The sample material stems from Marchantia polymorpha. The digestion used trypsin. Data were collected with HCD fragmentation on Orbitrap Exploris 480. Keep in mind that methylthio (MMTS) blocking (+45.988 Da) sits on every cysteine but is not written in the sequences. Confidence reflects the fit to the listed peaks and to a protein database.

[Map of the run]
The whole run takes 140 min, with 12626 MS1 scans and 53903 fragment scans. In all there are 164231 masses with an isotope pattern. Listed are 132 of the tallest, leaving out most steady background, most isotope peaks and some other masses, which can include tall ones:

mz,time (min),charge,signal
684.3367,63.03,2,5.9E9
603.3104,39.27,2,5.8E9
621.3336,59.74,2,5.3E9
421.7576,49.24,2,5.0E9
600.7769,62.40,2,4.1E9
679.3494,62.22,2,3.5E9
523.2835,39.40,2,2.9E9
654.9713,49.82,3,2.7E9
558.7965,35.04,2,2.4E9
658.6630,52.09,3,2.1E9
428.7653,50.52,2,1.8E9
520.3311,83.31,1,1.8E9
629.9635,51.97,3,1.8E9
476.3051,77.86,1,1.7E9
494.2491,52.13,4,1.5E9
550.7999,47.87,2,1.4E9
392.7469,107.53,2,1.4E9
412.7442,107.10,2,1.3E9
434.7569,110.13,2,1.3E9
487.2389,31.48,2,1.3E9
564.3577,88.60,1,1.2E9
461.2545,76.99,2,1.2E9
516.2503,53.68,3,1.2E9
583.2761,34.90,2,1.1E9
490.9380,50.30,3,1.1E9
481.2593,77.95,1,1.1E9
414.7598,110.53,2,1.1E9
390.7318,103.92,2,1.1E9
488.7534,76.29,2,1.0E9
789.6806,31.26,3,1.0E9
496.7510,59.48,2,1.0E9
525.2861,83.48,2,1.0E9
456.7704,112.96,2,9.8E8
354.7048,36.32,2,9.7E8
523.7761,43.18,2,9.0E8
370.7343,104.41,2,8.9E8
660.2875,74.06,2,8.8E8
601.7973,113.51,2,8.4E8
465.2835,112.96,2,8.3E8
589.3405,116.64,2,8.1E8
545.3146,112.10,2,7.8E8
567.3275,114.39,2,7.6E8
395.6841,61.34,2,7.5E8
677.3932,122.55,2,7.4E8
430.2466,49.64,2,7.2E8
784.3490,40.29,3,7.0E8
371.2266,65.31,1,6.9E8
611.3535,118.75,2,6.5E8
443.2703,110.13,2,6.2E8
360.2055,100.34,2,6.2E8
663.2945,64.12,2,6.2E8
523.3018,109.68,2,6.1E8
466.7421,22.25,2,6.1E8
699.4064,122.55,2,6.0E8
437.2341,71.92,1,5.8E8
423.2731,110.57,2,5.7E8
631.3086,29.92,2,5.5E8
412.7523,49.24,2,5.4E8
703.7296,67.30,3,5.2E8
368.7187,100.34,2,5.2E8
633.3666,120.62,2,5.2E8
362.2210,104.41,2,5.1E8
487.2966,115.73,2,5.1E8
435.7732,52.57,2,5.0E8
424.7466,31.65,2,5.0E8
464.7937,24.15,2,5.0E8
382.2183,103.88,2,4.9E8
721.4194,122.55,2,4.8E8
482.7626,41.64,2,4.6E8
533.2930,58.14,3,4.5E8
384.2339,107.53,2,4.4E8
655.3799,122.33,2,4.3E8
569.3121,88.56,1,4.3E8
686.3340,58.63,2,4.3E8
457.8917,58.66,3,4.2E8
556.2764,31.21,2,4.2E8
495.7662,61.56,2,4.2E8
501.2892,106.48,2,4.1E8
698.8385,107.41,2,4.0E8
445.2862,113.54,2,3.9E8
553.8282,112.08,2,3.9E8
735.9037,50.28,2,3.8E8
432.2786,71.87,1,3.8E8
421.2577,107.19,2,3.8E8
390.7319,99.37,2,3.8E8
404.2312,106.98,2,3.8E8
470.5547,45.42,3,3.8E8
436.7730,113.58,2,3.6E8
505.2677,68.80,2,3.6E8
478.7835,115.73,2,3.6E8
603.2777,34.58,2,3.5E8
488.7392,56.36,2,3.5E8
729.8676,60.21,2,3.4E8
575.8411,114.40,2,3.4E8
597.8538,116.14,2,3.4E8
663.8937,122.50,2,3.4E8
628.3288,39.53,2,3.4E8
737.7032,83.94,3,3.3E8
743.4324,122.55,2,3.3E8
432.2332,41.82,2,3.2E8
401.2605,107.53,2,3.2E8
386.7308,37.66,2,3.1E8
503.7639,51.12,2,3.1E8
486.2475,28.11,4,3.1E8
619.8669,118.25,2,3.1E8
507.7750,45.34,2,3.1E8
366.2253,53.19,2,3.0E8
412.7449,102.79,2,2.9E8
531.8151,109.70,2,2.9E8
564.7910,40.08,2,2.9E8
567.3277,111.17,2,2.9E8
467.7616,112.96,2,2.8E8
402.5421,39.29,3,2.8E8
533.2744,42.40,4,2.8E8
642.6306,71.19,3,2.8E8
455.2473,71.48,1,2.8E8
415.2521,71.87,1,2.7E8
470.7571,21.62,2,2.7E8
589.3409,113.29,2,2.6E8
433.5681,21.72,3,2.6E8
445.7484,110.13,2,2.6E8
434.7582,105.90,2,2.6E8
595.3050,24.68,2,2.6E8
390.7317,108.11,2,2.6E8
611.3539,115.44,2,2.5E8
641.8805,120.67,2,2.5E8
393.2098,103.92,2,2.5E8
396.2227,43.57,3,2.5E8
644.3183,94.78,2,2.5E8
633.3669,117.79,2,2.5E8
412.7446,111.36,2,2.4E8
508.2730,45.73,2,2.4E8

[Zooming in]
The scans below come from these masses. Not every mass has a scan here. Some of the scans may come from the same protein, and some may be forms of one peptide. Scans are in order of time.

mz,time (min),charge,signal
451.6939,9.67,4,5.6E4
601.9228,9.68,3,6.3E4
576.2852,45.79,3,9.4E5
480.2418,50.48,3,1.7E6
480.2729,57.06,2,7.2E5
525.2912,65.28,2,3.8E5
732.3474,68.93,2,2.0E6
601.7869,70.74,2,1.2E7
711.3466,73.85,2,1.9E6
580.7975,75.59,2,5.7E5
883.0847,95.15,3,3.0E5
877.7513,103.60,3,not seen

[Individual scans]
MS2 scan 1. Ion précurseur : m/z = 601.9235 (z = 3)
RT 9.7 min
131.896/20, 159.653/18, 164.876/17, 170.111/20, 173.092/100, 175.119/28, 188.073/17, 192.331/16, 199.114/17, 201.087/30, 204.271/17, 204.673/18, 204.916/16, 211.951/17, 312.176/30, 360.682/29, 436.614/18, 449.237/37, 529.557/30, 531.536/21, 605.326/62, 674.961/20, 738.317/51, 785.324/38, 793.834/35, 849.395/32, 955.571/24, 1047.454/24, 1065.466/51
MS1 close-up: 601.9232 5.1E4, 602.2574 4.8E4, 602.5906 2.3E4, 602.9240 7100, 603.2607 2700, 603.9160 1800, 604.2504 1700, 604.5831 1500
Marked peaks: y1+ (175.119) | y2+ (312.176) | y3+ (449.237) | y5+ (605.326) | y6++ (360.682) | y7+ (849.395) | y9+ (1065.466) | y13++ (738.317) | b2+ (201.087) | y9-H2O+ (1047.454) | y14-NH3++ (793.834) | a2+ (173.092)
Peptide call: AEQSEGHTDEN[+0.9840]GVHHR (prob. 0.99)

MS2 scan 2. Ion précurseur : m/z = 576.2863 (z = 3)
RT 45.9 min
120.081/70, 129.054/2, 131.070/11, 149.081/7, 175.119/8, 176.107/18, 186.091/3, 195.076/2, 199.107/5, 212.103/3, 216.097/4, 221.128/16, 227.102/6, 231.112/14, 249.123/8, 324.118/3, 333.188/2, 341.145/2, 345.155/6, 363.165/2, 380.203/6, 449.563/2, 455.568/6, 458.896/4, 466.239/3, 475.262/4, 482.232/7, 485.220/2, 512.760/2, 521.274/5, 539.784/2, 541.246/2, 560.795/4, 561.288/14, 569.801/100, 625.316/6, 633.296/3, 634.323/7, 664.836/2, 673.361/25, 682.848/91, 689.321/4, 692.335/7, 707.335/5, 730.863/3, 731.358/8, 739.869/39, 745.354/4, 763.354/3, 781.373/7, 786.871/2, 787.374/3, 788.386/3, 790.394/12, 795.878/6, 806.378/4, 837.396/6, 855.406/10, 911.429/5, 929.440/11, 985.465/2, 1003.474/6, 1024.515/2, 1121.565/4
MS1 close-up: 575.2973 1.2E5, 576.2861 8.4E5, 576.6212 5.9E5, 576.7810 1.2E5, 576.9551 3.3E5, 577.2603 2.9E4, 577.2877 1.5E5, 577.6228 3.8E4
Marked peaks: y1+ (175.119) | y3+ (333.188) | y5+ (475.262) | y7+ (673.361) | y8+ (788.386) | y10++ (521.274) | y11++ (569.801) | y12++ (634.323) | y13++ (682.848) | y13+++ (455.568) | y14++ (739.869) | y15++ (790.394) | b2+ (249.123) | b3+ (363.165) | y10-NH3+ (1024.515) | y10-NH3++ (512.760) | y11-NH3+ (1121.565) | y11-H2O++ (560.795) | y11-NH3++ (561.288) | y12-H2O++ (625.316) | y14-H2O++ (730.863) | y14-NH3++ (731.358) | b2-H2O+ (231.112) | b3-H2O+ (345.155) | b13-NH3++ (689.321) | a2+ (221.128) | internal PT (199.107) | internal NP (212.103) | internal TN (216.097) | internal PE (227.102) | internal NPE (341.145) | internal PPRD (466.239) | internal PEPPRD (692.335) | F immonium (120.081)
Peptide call: FTNPEPPRDPTAAASR (prob. 0.99)

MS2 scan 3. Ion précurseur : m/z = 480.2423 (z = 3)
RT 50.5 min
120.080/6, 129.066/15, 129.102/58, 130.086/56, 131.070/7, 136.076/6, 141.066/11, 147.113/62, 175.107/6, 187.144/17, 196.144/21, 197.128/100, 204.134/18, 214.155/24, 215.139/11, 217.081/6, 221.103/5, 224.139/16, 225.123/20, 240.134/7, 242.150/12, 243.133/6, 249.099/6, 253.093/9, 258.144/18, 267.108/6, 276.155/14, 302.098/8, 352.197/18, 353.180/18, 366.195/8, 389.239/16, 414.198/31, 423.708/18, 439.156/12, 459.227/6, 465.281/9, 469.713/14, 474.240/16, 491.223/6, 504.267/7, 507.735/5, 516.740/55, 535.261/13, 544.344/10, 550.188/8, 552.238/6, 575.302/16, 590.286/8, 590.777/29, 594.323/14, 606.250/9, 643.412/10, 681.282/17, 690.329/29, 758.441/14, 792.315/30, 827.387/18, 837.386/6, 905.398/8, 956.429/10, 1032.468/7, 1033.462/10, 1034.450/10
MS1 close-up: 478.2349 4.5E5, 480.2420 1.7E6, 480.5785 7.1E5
Marked peaks: y1+ (147.113) | y2+ (276.155) | y3+ (389.239) | y4+ (504.267) | y5+ (575.302) | y6+ (690.329) | y7+ (827.387) | y7++ (414.198) | y8+ (956.429) | y9++ (535.261) | b2+ (242.150) | y1-H2O+ (129.102) | y1-NH3+ (130.086) | y2-H2O+ (258.144) | y8-H2O++ (469.713) | y10-H2O++ (590.286) | y10-NH3++ (590.777) | b2-H2O+ (224.139) | b2-NH3+ (225.123) | b3-H2O+ (352.197) | b3-NH3+ (353.180) | b4-H2O+ (465.281) | b5-H2O+ (594.323) | b6-H2O++ (366.195) | b7-H2O++ (423.708) | b8-H2O++ (459.227) | b9-H2O+ (1032.468) | b9-NH3+ (1033.462) | b9-H2O++ (516.740) | a2+ (214.155) | precursor-H2O+++ (474.240) | internal LE-CO (215.139) | internal LE (243.133) | internal EH-H2O (249.099) | internal HD (253.093) | internal EH (267.108) | internal DAD (302.098) | internal HDAD (439.156)
Peptide call: QLQLEHDADLEK (prob. 0.99)

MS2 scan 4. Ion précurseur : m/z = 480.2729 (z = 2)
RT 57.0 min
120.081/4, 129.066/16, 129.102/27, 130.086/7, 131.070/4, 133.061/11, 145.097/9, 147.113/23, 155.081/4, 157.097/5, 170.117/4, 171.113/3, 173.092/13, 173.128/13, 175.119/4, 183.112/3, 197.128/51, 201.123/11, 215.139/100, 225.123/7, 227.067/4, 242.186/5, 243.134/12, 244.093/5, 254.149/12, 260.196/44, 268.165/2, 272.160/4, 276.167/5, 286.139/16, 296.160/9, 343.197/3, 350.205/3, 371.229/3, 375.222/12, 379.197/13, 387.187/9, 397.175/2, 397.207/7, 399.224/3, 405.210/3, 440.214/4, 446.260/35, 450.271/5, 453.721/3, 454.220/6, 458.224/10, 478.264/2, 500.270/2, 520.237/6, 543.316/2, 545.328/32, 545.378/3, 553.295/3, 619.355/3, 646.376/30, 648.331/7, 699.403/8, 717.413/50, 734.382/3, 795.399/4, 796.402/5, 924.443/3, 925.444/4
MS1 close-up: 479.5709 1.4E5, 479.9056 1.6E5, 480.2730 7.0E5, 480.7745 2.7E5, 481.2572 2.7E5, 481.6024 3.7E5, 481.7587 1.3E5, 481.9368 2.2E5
Marked peaks: y1+ (147.113) | y2+ (260.196) | y3+ (375.222) | y4+ (446.260) | y5+ (545.328) | y6+ (646.376) | y7+ (717.413) | b2+ (243.134) | y1-H2O+ (129.102) | y1-NH3+ (130.086) | y2-H2O+ (242.186) | y7-H2O+ (699.403) | y7-H2O++ (350.205) | b2-H2O+ (225.123) | b3-H2O+ (296.160) | b4-H2O+ (397.207) | a2+ (215.139) | internal AT-CO (145.097) | internal AT-H2O (155.081) | internal VA (171.113) | internal AT (173.092) | internal TV-CO (173.128) | internal TV-H2O (183.112) | internal TV (201.123) | internal ATV-H2O (254.149) | internal ATV (272.160) | internal VAD (286.139) | internal ATVA (343.197) | internal TVAD (387.187) | internal VADL (399.224)
Peptide call: EIATVADLK (prob. 0.99)

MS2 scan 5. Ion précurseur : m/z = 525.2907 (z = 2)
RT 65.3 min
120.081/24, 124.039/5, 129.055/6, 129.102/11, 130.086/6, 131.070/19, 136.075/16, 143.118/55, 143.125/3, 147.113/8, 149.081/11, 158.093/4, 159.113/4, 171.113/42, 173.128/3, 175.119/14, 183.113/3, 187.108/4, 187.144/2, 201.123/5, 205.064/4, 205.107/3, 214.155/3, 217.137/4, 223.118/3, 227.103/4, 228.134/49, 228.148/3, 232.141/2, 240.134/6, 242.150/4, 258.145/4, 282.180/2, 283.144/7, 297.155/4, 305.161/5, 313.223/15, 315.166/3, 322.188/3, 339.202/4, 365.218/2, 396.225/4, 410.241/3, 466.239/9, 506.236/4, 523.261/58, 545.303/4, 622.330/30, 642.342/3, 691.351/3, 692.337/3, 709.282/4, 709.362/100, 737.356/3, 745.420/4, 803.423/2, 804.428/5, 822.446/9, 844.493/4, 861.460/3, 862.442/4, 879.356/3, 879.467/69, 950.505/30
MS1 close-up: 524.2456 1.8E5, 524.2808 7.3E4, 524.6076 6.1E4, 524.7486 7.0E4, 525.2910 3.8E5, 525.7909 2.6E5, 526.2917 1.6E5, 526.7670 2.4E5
Marked peaks: y1+ (175.119) | y2+ (322.188) | y4+ (466.239) | y5+ (523.261) | y6+ (622.330) | y7+ (709.362) | y8+ (822.446) | y9+ (879.467) | y10+ (950.505) | b2+ (171.113) | b3+ (228.134) | y1-NH3+ (158.093) | y2-NH3+ (305.161) | y5-NH3+ (506.236) | y7-H2O+ (691.351) | y7-NH3+ (692.337) | y8-H2O+ (804.428) | y9-H2O+ (861.460) | y9-NH3+ (862.442) | b5-H2O+ (410.241) | a2+ (143.118) | internal SV-CO (159.113) | internal LS-CO (173.128) | internal LS-H2O (183.113) | internal SV (187.108) | internal LS (201.123) | internal GLS-H2O (240.134) | internal AGL (242.150) | internal GLS (258.145) | F immonium (120.081)
Peptide call: VAGLSVGGSFR (prob. 0.99)

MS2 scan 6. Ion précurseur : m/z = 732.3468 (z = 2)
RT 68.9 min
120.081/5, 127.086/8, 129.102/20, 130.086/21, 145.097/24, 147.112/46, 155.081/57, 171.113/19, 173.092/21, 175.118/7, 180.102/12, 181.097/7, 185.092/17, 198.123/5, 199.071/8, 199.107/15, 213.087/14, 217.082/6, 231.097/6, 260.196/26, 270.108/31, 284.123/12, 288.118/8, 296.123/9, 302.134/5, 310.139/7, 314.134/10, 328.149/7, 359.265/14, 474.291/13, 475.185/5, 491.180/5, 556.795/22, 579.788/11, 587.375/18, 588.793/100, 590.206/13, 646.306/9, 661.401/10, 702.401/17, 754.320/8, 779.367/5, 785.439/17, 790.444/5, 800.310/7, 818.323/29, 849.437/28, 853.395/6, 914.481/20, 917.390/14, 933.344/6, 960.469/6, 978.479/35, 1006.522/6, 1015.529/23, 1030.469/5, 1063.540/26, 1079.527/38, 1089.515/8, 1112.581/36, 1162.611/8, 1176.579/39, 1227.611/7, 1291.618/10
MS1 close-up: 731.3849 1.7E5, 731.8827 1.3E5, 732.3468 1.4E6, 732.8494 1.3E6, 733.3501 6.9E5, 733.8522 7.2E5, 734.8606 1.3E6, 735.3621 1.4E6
Marked peaks: y1+ (147.112) | y2+ (260.196) | y3+ (359.265) | y4+ (474.291) | y5+ (587.375) | y6+ (702.401) | y7+ (849.437) | y8+ (978.479) | y9+ (1079.527) | y10+ (1176.579) | y10++ (588.793) | y11++ (646.306) | b2+ (173.092) | b3+ (288.118) | y1-H2O+ (129.102) | y1-NH3+ (130.086) | y7-CH4SO+ (785.439) | y8-CH4SO+ (914.481) | y8-H2O+ (960.469) | y9-CH4SO+ (1015.529) | y10-CH4SO+ (1112.581) | y10-CH4SO++ (556.795) | y10-H2O++ (579.788) | y11-CH4SO+ (1227.611) | b2-H2O+ (155.081) | b3-H2O+ (270.108) | a2+ (145.097) | internal PT-CO (171.113) | internal PT-H2O (181.097) | internal DP-CO (185.092) | internal TD-H2O (199.071) | internal PT (199.107) | internal DP (213.087) | internal TD (217.082) | internal TE (231.097) | internal TDP-H2O (296.123) | internal PTE-H2O (310.139) | internal TDP (314.134) | internal PTE (328.149) | internal PTEM[+15.9949] (475.185) | internal M[+15.9949]DLD (491.180)
Peptide call: ATDPTEM[+15.9949]DLDVIK (prob. 0.99)

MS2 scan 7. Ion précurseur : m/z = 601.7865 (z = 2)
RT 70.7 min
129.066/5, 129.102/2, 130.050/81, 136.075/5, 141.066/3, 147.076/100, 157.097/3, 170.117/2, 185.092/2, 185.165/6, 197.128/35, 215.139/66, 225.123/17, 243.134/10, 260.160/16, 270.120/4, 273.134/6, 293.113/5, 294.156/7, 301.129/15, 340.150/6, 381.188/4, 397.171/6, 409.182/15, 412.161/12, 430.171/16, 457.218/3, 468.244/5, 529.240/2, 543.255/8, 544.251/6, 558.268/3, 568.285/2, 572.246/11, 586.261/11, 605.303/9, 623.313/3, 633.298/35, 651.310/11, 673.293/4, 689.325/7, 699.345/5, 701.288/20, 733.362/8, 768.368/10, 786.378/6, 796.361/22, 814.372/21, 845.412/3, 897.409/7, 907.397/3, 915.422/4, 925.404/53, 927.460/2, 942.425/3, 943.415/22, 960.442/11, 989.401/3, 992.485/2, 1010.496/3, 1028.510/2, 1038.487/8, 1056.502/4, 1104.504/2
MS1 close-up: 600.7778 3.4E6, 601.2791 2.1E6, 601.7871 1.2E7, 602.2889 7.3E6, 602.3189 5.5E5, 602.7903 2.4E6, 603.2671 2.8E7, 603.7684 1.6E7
Marked peaks: y1+ (147.076) | y2+ (260.160) | y5+ (689.325) | y7+ (845.412) | y8+ (960.442) | b2+ (243.134) | b6+ (651.310) | b7+ (814.372) | b8+ (943.415) | b9+ (1056.502) | y1-H2O+ (129.066) | y1-NH3+ (130.050) | y8-H2O+ (942.425) | b2-H2O+ (225.123) | b3-H2O+ (340.150) | b4-H2O+ (397.171) | b6-H2O+ (633.298) | b7-H2O+ (796.361) | b8-H2O+ (925.404) | b9-H2O+ (1038.487) | a2+ (215.139) | a6+ (623.313) | a7+ (786.378) | a8+ (915.422) | a9+ (1028.510) | internal GV-CO (129.102) | internal GV (157.097) | internal HY-CO (273.134) | internal YE (293.113) | internal GVH (294.156) | internal HY (301.129) | internal DGVH (409.182) | internal HYE-H2O (412.161) | internal HYE (430.171) | internal GVHY (457.218) | internal VHYE (529.240) | internal HYEL (543.255) | Y immonium (136.075)
Peptide call: ELDGVHYELQ (prob. 0.99)

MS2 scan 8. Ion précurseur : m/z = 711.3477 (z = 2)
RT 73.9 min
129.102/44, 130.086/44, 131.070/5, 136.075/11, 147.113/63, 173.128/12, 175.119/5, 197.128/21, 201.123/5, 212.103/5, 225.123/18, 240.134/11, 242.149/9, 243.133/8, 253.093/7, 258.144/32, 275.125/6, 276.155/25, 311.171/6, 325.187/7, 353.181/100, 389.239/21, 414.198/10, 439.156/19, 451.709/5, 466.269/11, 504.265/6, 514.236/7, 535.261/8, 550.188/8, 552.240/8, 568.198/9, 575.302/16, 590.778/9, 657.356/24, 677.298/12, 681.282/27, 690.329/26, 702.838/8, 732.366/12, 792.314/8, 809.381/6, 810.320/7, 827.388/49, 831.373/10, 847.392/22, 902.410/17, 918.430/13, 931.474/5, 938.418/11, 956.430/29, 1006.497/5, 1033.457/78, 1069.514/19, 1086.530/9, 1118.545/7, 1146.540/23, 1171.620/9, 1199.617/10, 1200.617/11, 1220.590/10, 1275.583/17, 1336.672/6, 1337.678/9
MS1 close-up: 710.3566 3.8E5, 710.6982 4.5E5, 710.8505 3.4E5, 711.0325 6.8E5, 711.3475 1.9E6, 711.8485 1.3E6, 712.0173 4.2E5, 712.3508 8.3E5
Compared with scan 3, this peptide measures about 17.02 Da lighter. The peaks in common include that scan's y3+, y4+, y5+, y6+, y7+, y7++, y8+ and y9++. Shifted by that mass: scan 3's b2+ to 225.123.
Marked peaks: y1+ (147.113) | y2+ (276.155) | y3+ (389.239) | y4+ (504.265) | y5+ (575.302) | y6+ (690.329) | y7+ (827.388) | y7++ (414.198) | y8+ (956.430) | y9+ (1069.514) | y9++ (535.261) | b2+ (225.123) | b3+ (353.181) | b4+ (466.269) | b6+ (732.366) | b7+ (847.392) | b8+ (918.430) | b9+ (1033.457) | b10+ (1146.540) | b11+ (1275.583) | y1-H2O+ (129.102) | y1-NH3+ (130.086) | y2-H2O+ (258.144) | y7-H2O+ (809.381) | y8-H2O+ (938.418) | y10-NH3++ (590.778) | a2+ (197.128) | a3+ (325.187) | a10+ (1118.545) | precursor-NH3++ (702.838) | internal LQ (242.149) | internal LE (243.133) | internal HD (253.093) | internal HDAD (439.156)
Peptide call: [-17.0265]-QLQLEHDADLEK (prob. 0.99)
Probably co-isolated: RDQNYPGAIAIHHPNVAEK/3 at m/z 710.70, with b4+ (514.236) | y6+ (657.356) | b5+ (677.298) | b7+ (831.373) | b8+ (902.410) | y8+ (931.474) | b10+ (1086.530) | b11+ (1199.617) | b12+ (1336.672)

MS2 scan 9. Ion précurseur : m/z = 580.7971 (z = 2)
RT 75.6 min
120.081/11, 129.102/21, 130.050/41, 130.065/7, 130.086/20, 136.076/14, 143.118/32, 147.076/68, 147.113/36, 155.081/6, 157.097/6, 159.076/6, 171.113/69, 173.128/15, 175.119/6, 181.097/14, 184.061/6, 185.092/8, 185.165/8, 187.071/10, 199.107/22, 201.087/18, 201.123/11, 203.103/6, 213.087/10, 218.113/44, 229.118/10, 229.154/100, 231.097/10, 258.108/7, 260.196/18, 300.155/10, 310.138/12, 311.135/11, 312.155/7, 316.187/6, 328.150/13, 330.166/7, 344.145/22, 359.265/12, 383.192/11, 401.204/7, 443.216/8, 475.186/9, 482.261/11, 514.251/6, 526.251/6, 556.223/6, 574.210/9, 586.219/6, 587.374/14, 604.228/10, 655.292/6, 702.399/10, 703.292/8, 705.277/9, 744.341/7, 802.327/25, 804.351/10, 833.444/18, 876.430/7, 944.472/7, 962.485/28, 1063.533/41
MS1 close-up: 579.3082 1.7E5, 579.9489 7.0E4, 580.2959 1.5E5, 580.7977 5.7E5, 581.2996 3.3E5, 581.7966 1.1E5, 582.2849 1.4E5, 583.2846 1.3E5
Compared with scan 6, the neutral mass is about 303.10 Da lighter. The peaks in common include that scan's y1+, y2+, y3+, y5+ and y6+.
Marked peaks: y1+ (147.113) | y2+ (260.196) | y3+ (359.265) | y5+ (587.374) | y6+ (702.399) | y7+ (833.444) | y8+ (962.485) | y9+ (1063.533) | b2+ (199.107) | b3+ (328.150) | b7+ (802.327) | y1-H2O+ (129.102) | y1-NH3+ (130.086) | y8-H2O+ (944.472) | b2-H2O+ (181.097) | b3-H2O+ (310.138) | a2+ (171.113) | a3+ (300.155) | internal DLD (344.145) | internal DLDV (443.216) | internal MDLD (475.186)
Peptide call: PTEMDLDVIK (prob. 0.99)

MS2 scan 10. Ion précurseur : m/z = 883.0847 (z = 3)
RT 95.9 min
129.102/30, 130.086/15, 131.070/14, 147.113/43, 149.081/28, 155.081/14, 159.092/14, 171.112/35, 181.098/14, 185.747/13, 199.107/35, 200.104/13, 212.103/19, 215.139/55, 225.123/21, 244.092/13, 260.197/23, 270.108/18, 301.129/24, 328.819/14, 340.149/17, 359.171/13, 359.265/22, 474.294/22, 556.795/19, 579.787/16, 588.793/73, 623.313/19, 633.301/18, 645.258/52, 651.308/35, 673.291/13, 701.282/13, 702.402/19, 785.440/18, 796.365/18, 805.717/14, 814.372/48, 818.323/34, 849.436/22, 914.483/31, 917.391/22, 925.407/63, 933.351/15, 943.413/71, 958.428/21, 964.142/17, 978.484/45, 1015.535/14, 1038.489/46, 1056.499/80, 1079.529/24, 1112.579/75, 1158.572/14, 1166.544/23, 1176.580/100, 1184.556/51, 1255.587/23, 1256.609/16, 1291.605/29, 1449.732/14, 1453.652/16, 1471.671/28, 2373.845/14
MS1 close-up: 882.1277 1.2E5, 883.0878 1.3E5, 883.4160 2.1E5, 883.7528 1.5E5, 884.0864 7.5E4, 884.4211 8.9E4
Compared with scan 6, the neutral mass is about 1183.55 Da heavier. Shared peaks include scan 6's y3+, y4+, y6+, y7+, y8+, y9+, y10+ and y10++. Shifted by that mass: that scan's b3+ to 1471.671 (b13+ here).
Marked peaks: y1+ (147.113) | y2+ (260.197) | y3+ (359.265) | y4+ (474.294) | y6+ (702.402) | y7+ (849.436) | y8+ (978.484) | y9+ (1079.529) | y10+ (1176.580) | y10++ (588.793) | y11+ (1291.605) | b6+ (651.308) | b7+ (814.372) | b8+ (943.413) | b9+ (1056.499) | b10+ (1184.556) | b11+ (1255.587) | b13+ (1471.671) | y1-H2O+ (129.102) | y1-NH3+ (130.086) | y7-CH4SO+ (785.440) | y8-CH4SO+ (914.483) | y9-CH4SO+ (1015.535) | y10-CH4SO+ (1112.579) | y10-H2O+ (1158.572) | y10-CH4SO++ (556.795) | y10-H2O++ (579.787) | b2-H2O+ (225.123) | b3-H2O+ (340.149) | b6-H2O+ (633.301) | b8-H2O+ (925.407) | b9-H2O+ (1038.489) | b10-H2O+ (1166.544) | b13-H2O+ (1453.652) | a2+ (215.139) | a6+ (623.313) | internal PT-CO (171.112) | internal PT-H2O (181.098) | internal PT (199.107) | internal QA (200.104) | internal HY (301.129)
Peptide call: ELDGVHYELQATDPTEM[+15.9949]DLDVIK (prob. 0.99)

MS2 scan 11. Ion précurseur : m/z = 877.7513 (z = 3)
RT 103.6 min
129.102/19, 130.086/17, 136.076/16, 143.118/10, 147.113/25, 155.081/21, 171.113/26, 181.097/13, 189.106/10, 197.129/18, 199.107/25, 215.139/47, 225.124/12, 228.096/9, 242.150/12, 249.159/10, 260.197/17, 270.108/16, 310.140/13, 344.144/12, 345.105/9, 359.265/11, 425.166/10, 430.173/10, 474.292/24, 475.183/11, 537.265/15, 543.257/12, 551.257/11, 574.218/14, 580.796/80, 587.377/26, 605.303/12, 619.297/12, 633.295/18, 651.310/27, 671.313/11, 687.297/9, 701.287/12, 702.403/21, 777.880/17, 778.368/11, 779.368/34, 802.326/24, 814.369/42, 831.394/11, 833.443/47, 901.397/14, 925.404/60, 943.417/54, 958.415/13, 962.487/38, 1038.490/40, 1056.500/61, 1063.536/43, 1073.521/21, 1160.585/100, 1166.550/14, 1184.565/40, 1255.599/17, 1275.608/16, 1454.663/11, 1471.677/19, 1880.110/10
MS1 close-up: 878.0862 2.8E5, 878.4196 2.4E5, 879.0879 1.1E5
Compared with scan 10, this peptide measures about 16.00 Da lighter. Shared peaks include that scan's b10+, b11+, b13+, y1+, y2+, y3+, y4+ and y6+. Moved by the same mass, divided by the ion's charge: that scan's y7+ to 833.443, y8+ to 962.487, y9+ to 1063.536, y10+ to 1160.585, y10++ to 580.796.
Marked peaks: y1+ (147.113) | y2+ (260.197) | y3+ (359.265) | y4+ (474.292) | y5+ (587.377) | y6+ (702.403) | y7+ (833.443) | y8+ (962.487) | y9+ (1063.536) | y10+ (1160.585) | y10++ (580.796) | y11+ (1275.608) | b6+ (651.310) | b7+ (814.369) | b8+ (943.417) | b9+ (1056.500) | b10+ (1184.565) | b11+ (1255.599) | b13+ (1471.677) | y1-H2O+ (129.102) | y1-NH3+ (130.086) | b2-H2O+ (225.124) | b6-H2O+ (633.295) | b8-H2O+ (925.404) | b9-H2O+ (1038.490) | b10-H2O+ (1166.550) | b11-H2O++ (619.297) | a2+ (215.139) | internal PT-CO (171.113) | internal PT-H2O (181.097) | internal PT (199.107) | internal LQ (242.150) | internal DLD (344.144) | internal HYE (430.173) | internal MDLD (475.183) | internal HYEL (543.257) | internal PTEMD (574.218) | internal PTEMDL (687.297) | Y immonium (136.076)
Peptide call: ELDGVHYELQATDPTEMDLDVIK (prob. 0.99)

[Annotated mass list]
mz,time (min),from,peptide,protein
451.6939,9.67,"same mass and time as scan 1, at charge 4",AEQSEGHTDEN[+0.9840]GVHHR,CNNM transmembrane domain-containing protein (A0A176W2T7)
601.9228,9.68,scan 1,AEQSEGHTDEN[+0.9840]GVHHR,CNNM transmembrane domain-containing protein (A0A176W2T7)
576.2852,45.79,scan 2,FTNPEPPRDPTAAASR,CNNM transmembrane domain-containing protein (A0A176W2T7)
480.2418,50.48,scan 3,QLQLEHDADLEK,CNNM transmembrane domain-containing protein (A0A176W2T7)
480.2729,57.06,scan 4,EIATVADLK,Pyruvate dehydrogenase E1 component subunit alpha (A0A176VEE8)
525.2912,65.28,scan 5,VAGLSVGGSFR,CNNM transmembrane domain-containing protein (A0A176W2T7)
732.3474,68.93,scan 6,ATDPTEM[+15.9949]DLDVIK,ADF-H domain-containing protein (A0A176W3J9)
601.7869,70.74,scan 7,ELDGVHYELQ,ADF-H domain-containing protein (A0A176W3J9)
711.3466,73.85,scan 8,[-17.0265]-QLQLEHDADLEK,CNNM transmembrane domain-containing protein (A0A176W2T7)
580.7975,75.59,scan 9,PTEMDLDVIK,ADF-H domain-containing protein (A0A176W3J9)
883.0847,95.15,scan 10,ELDGVHYELQATDPTEM[+15.9949]DLDVIK,ADF-H domain-containing protein (A0A176W3J9)
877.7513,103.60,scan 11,ELDGVHYELQATDPTEMDLDVIK,ADF-H domain-containing protein (A0A176W3J9)

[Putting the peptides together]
- Scans 1, 2, 3, 5 and 8: 4 peptides of CNNM transmembrane domain-containing protein (AXG93_1406s1080, A0A176W2T7). These scans cover residues 348-359, 384-399, 473-483 and 493-508 of its 527 residues.
- Scans 6, 7, 9, 10 and 11: 4 peptides of ADF-H domain-containing protein (AXG93_2520s1150, A0A176W3J9). These scans cover residues 113-135 of its 242 residues.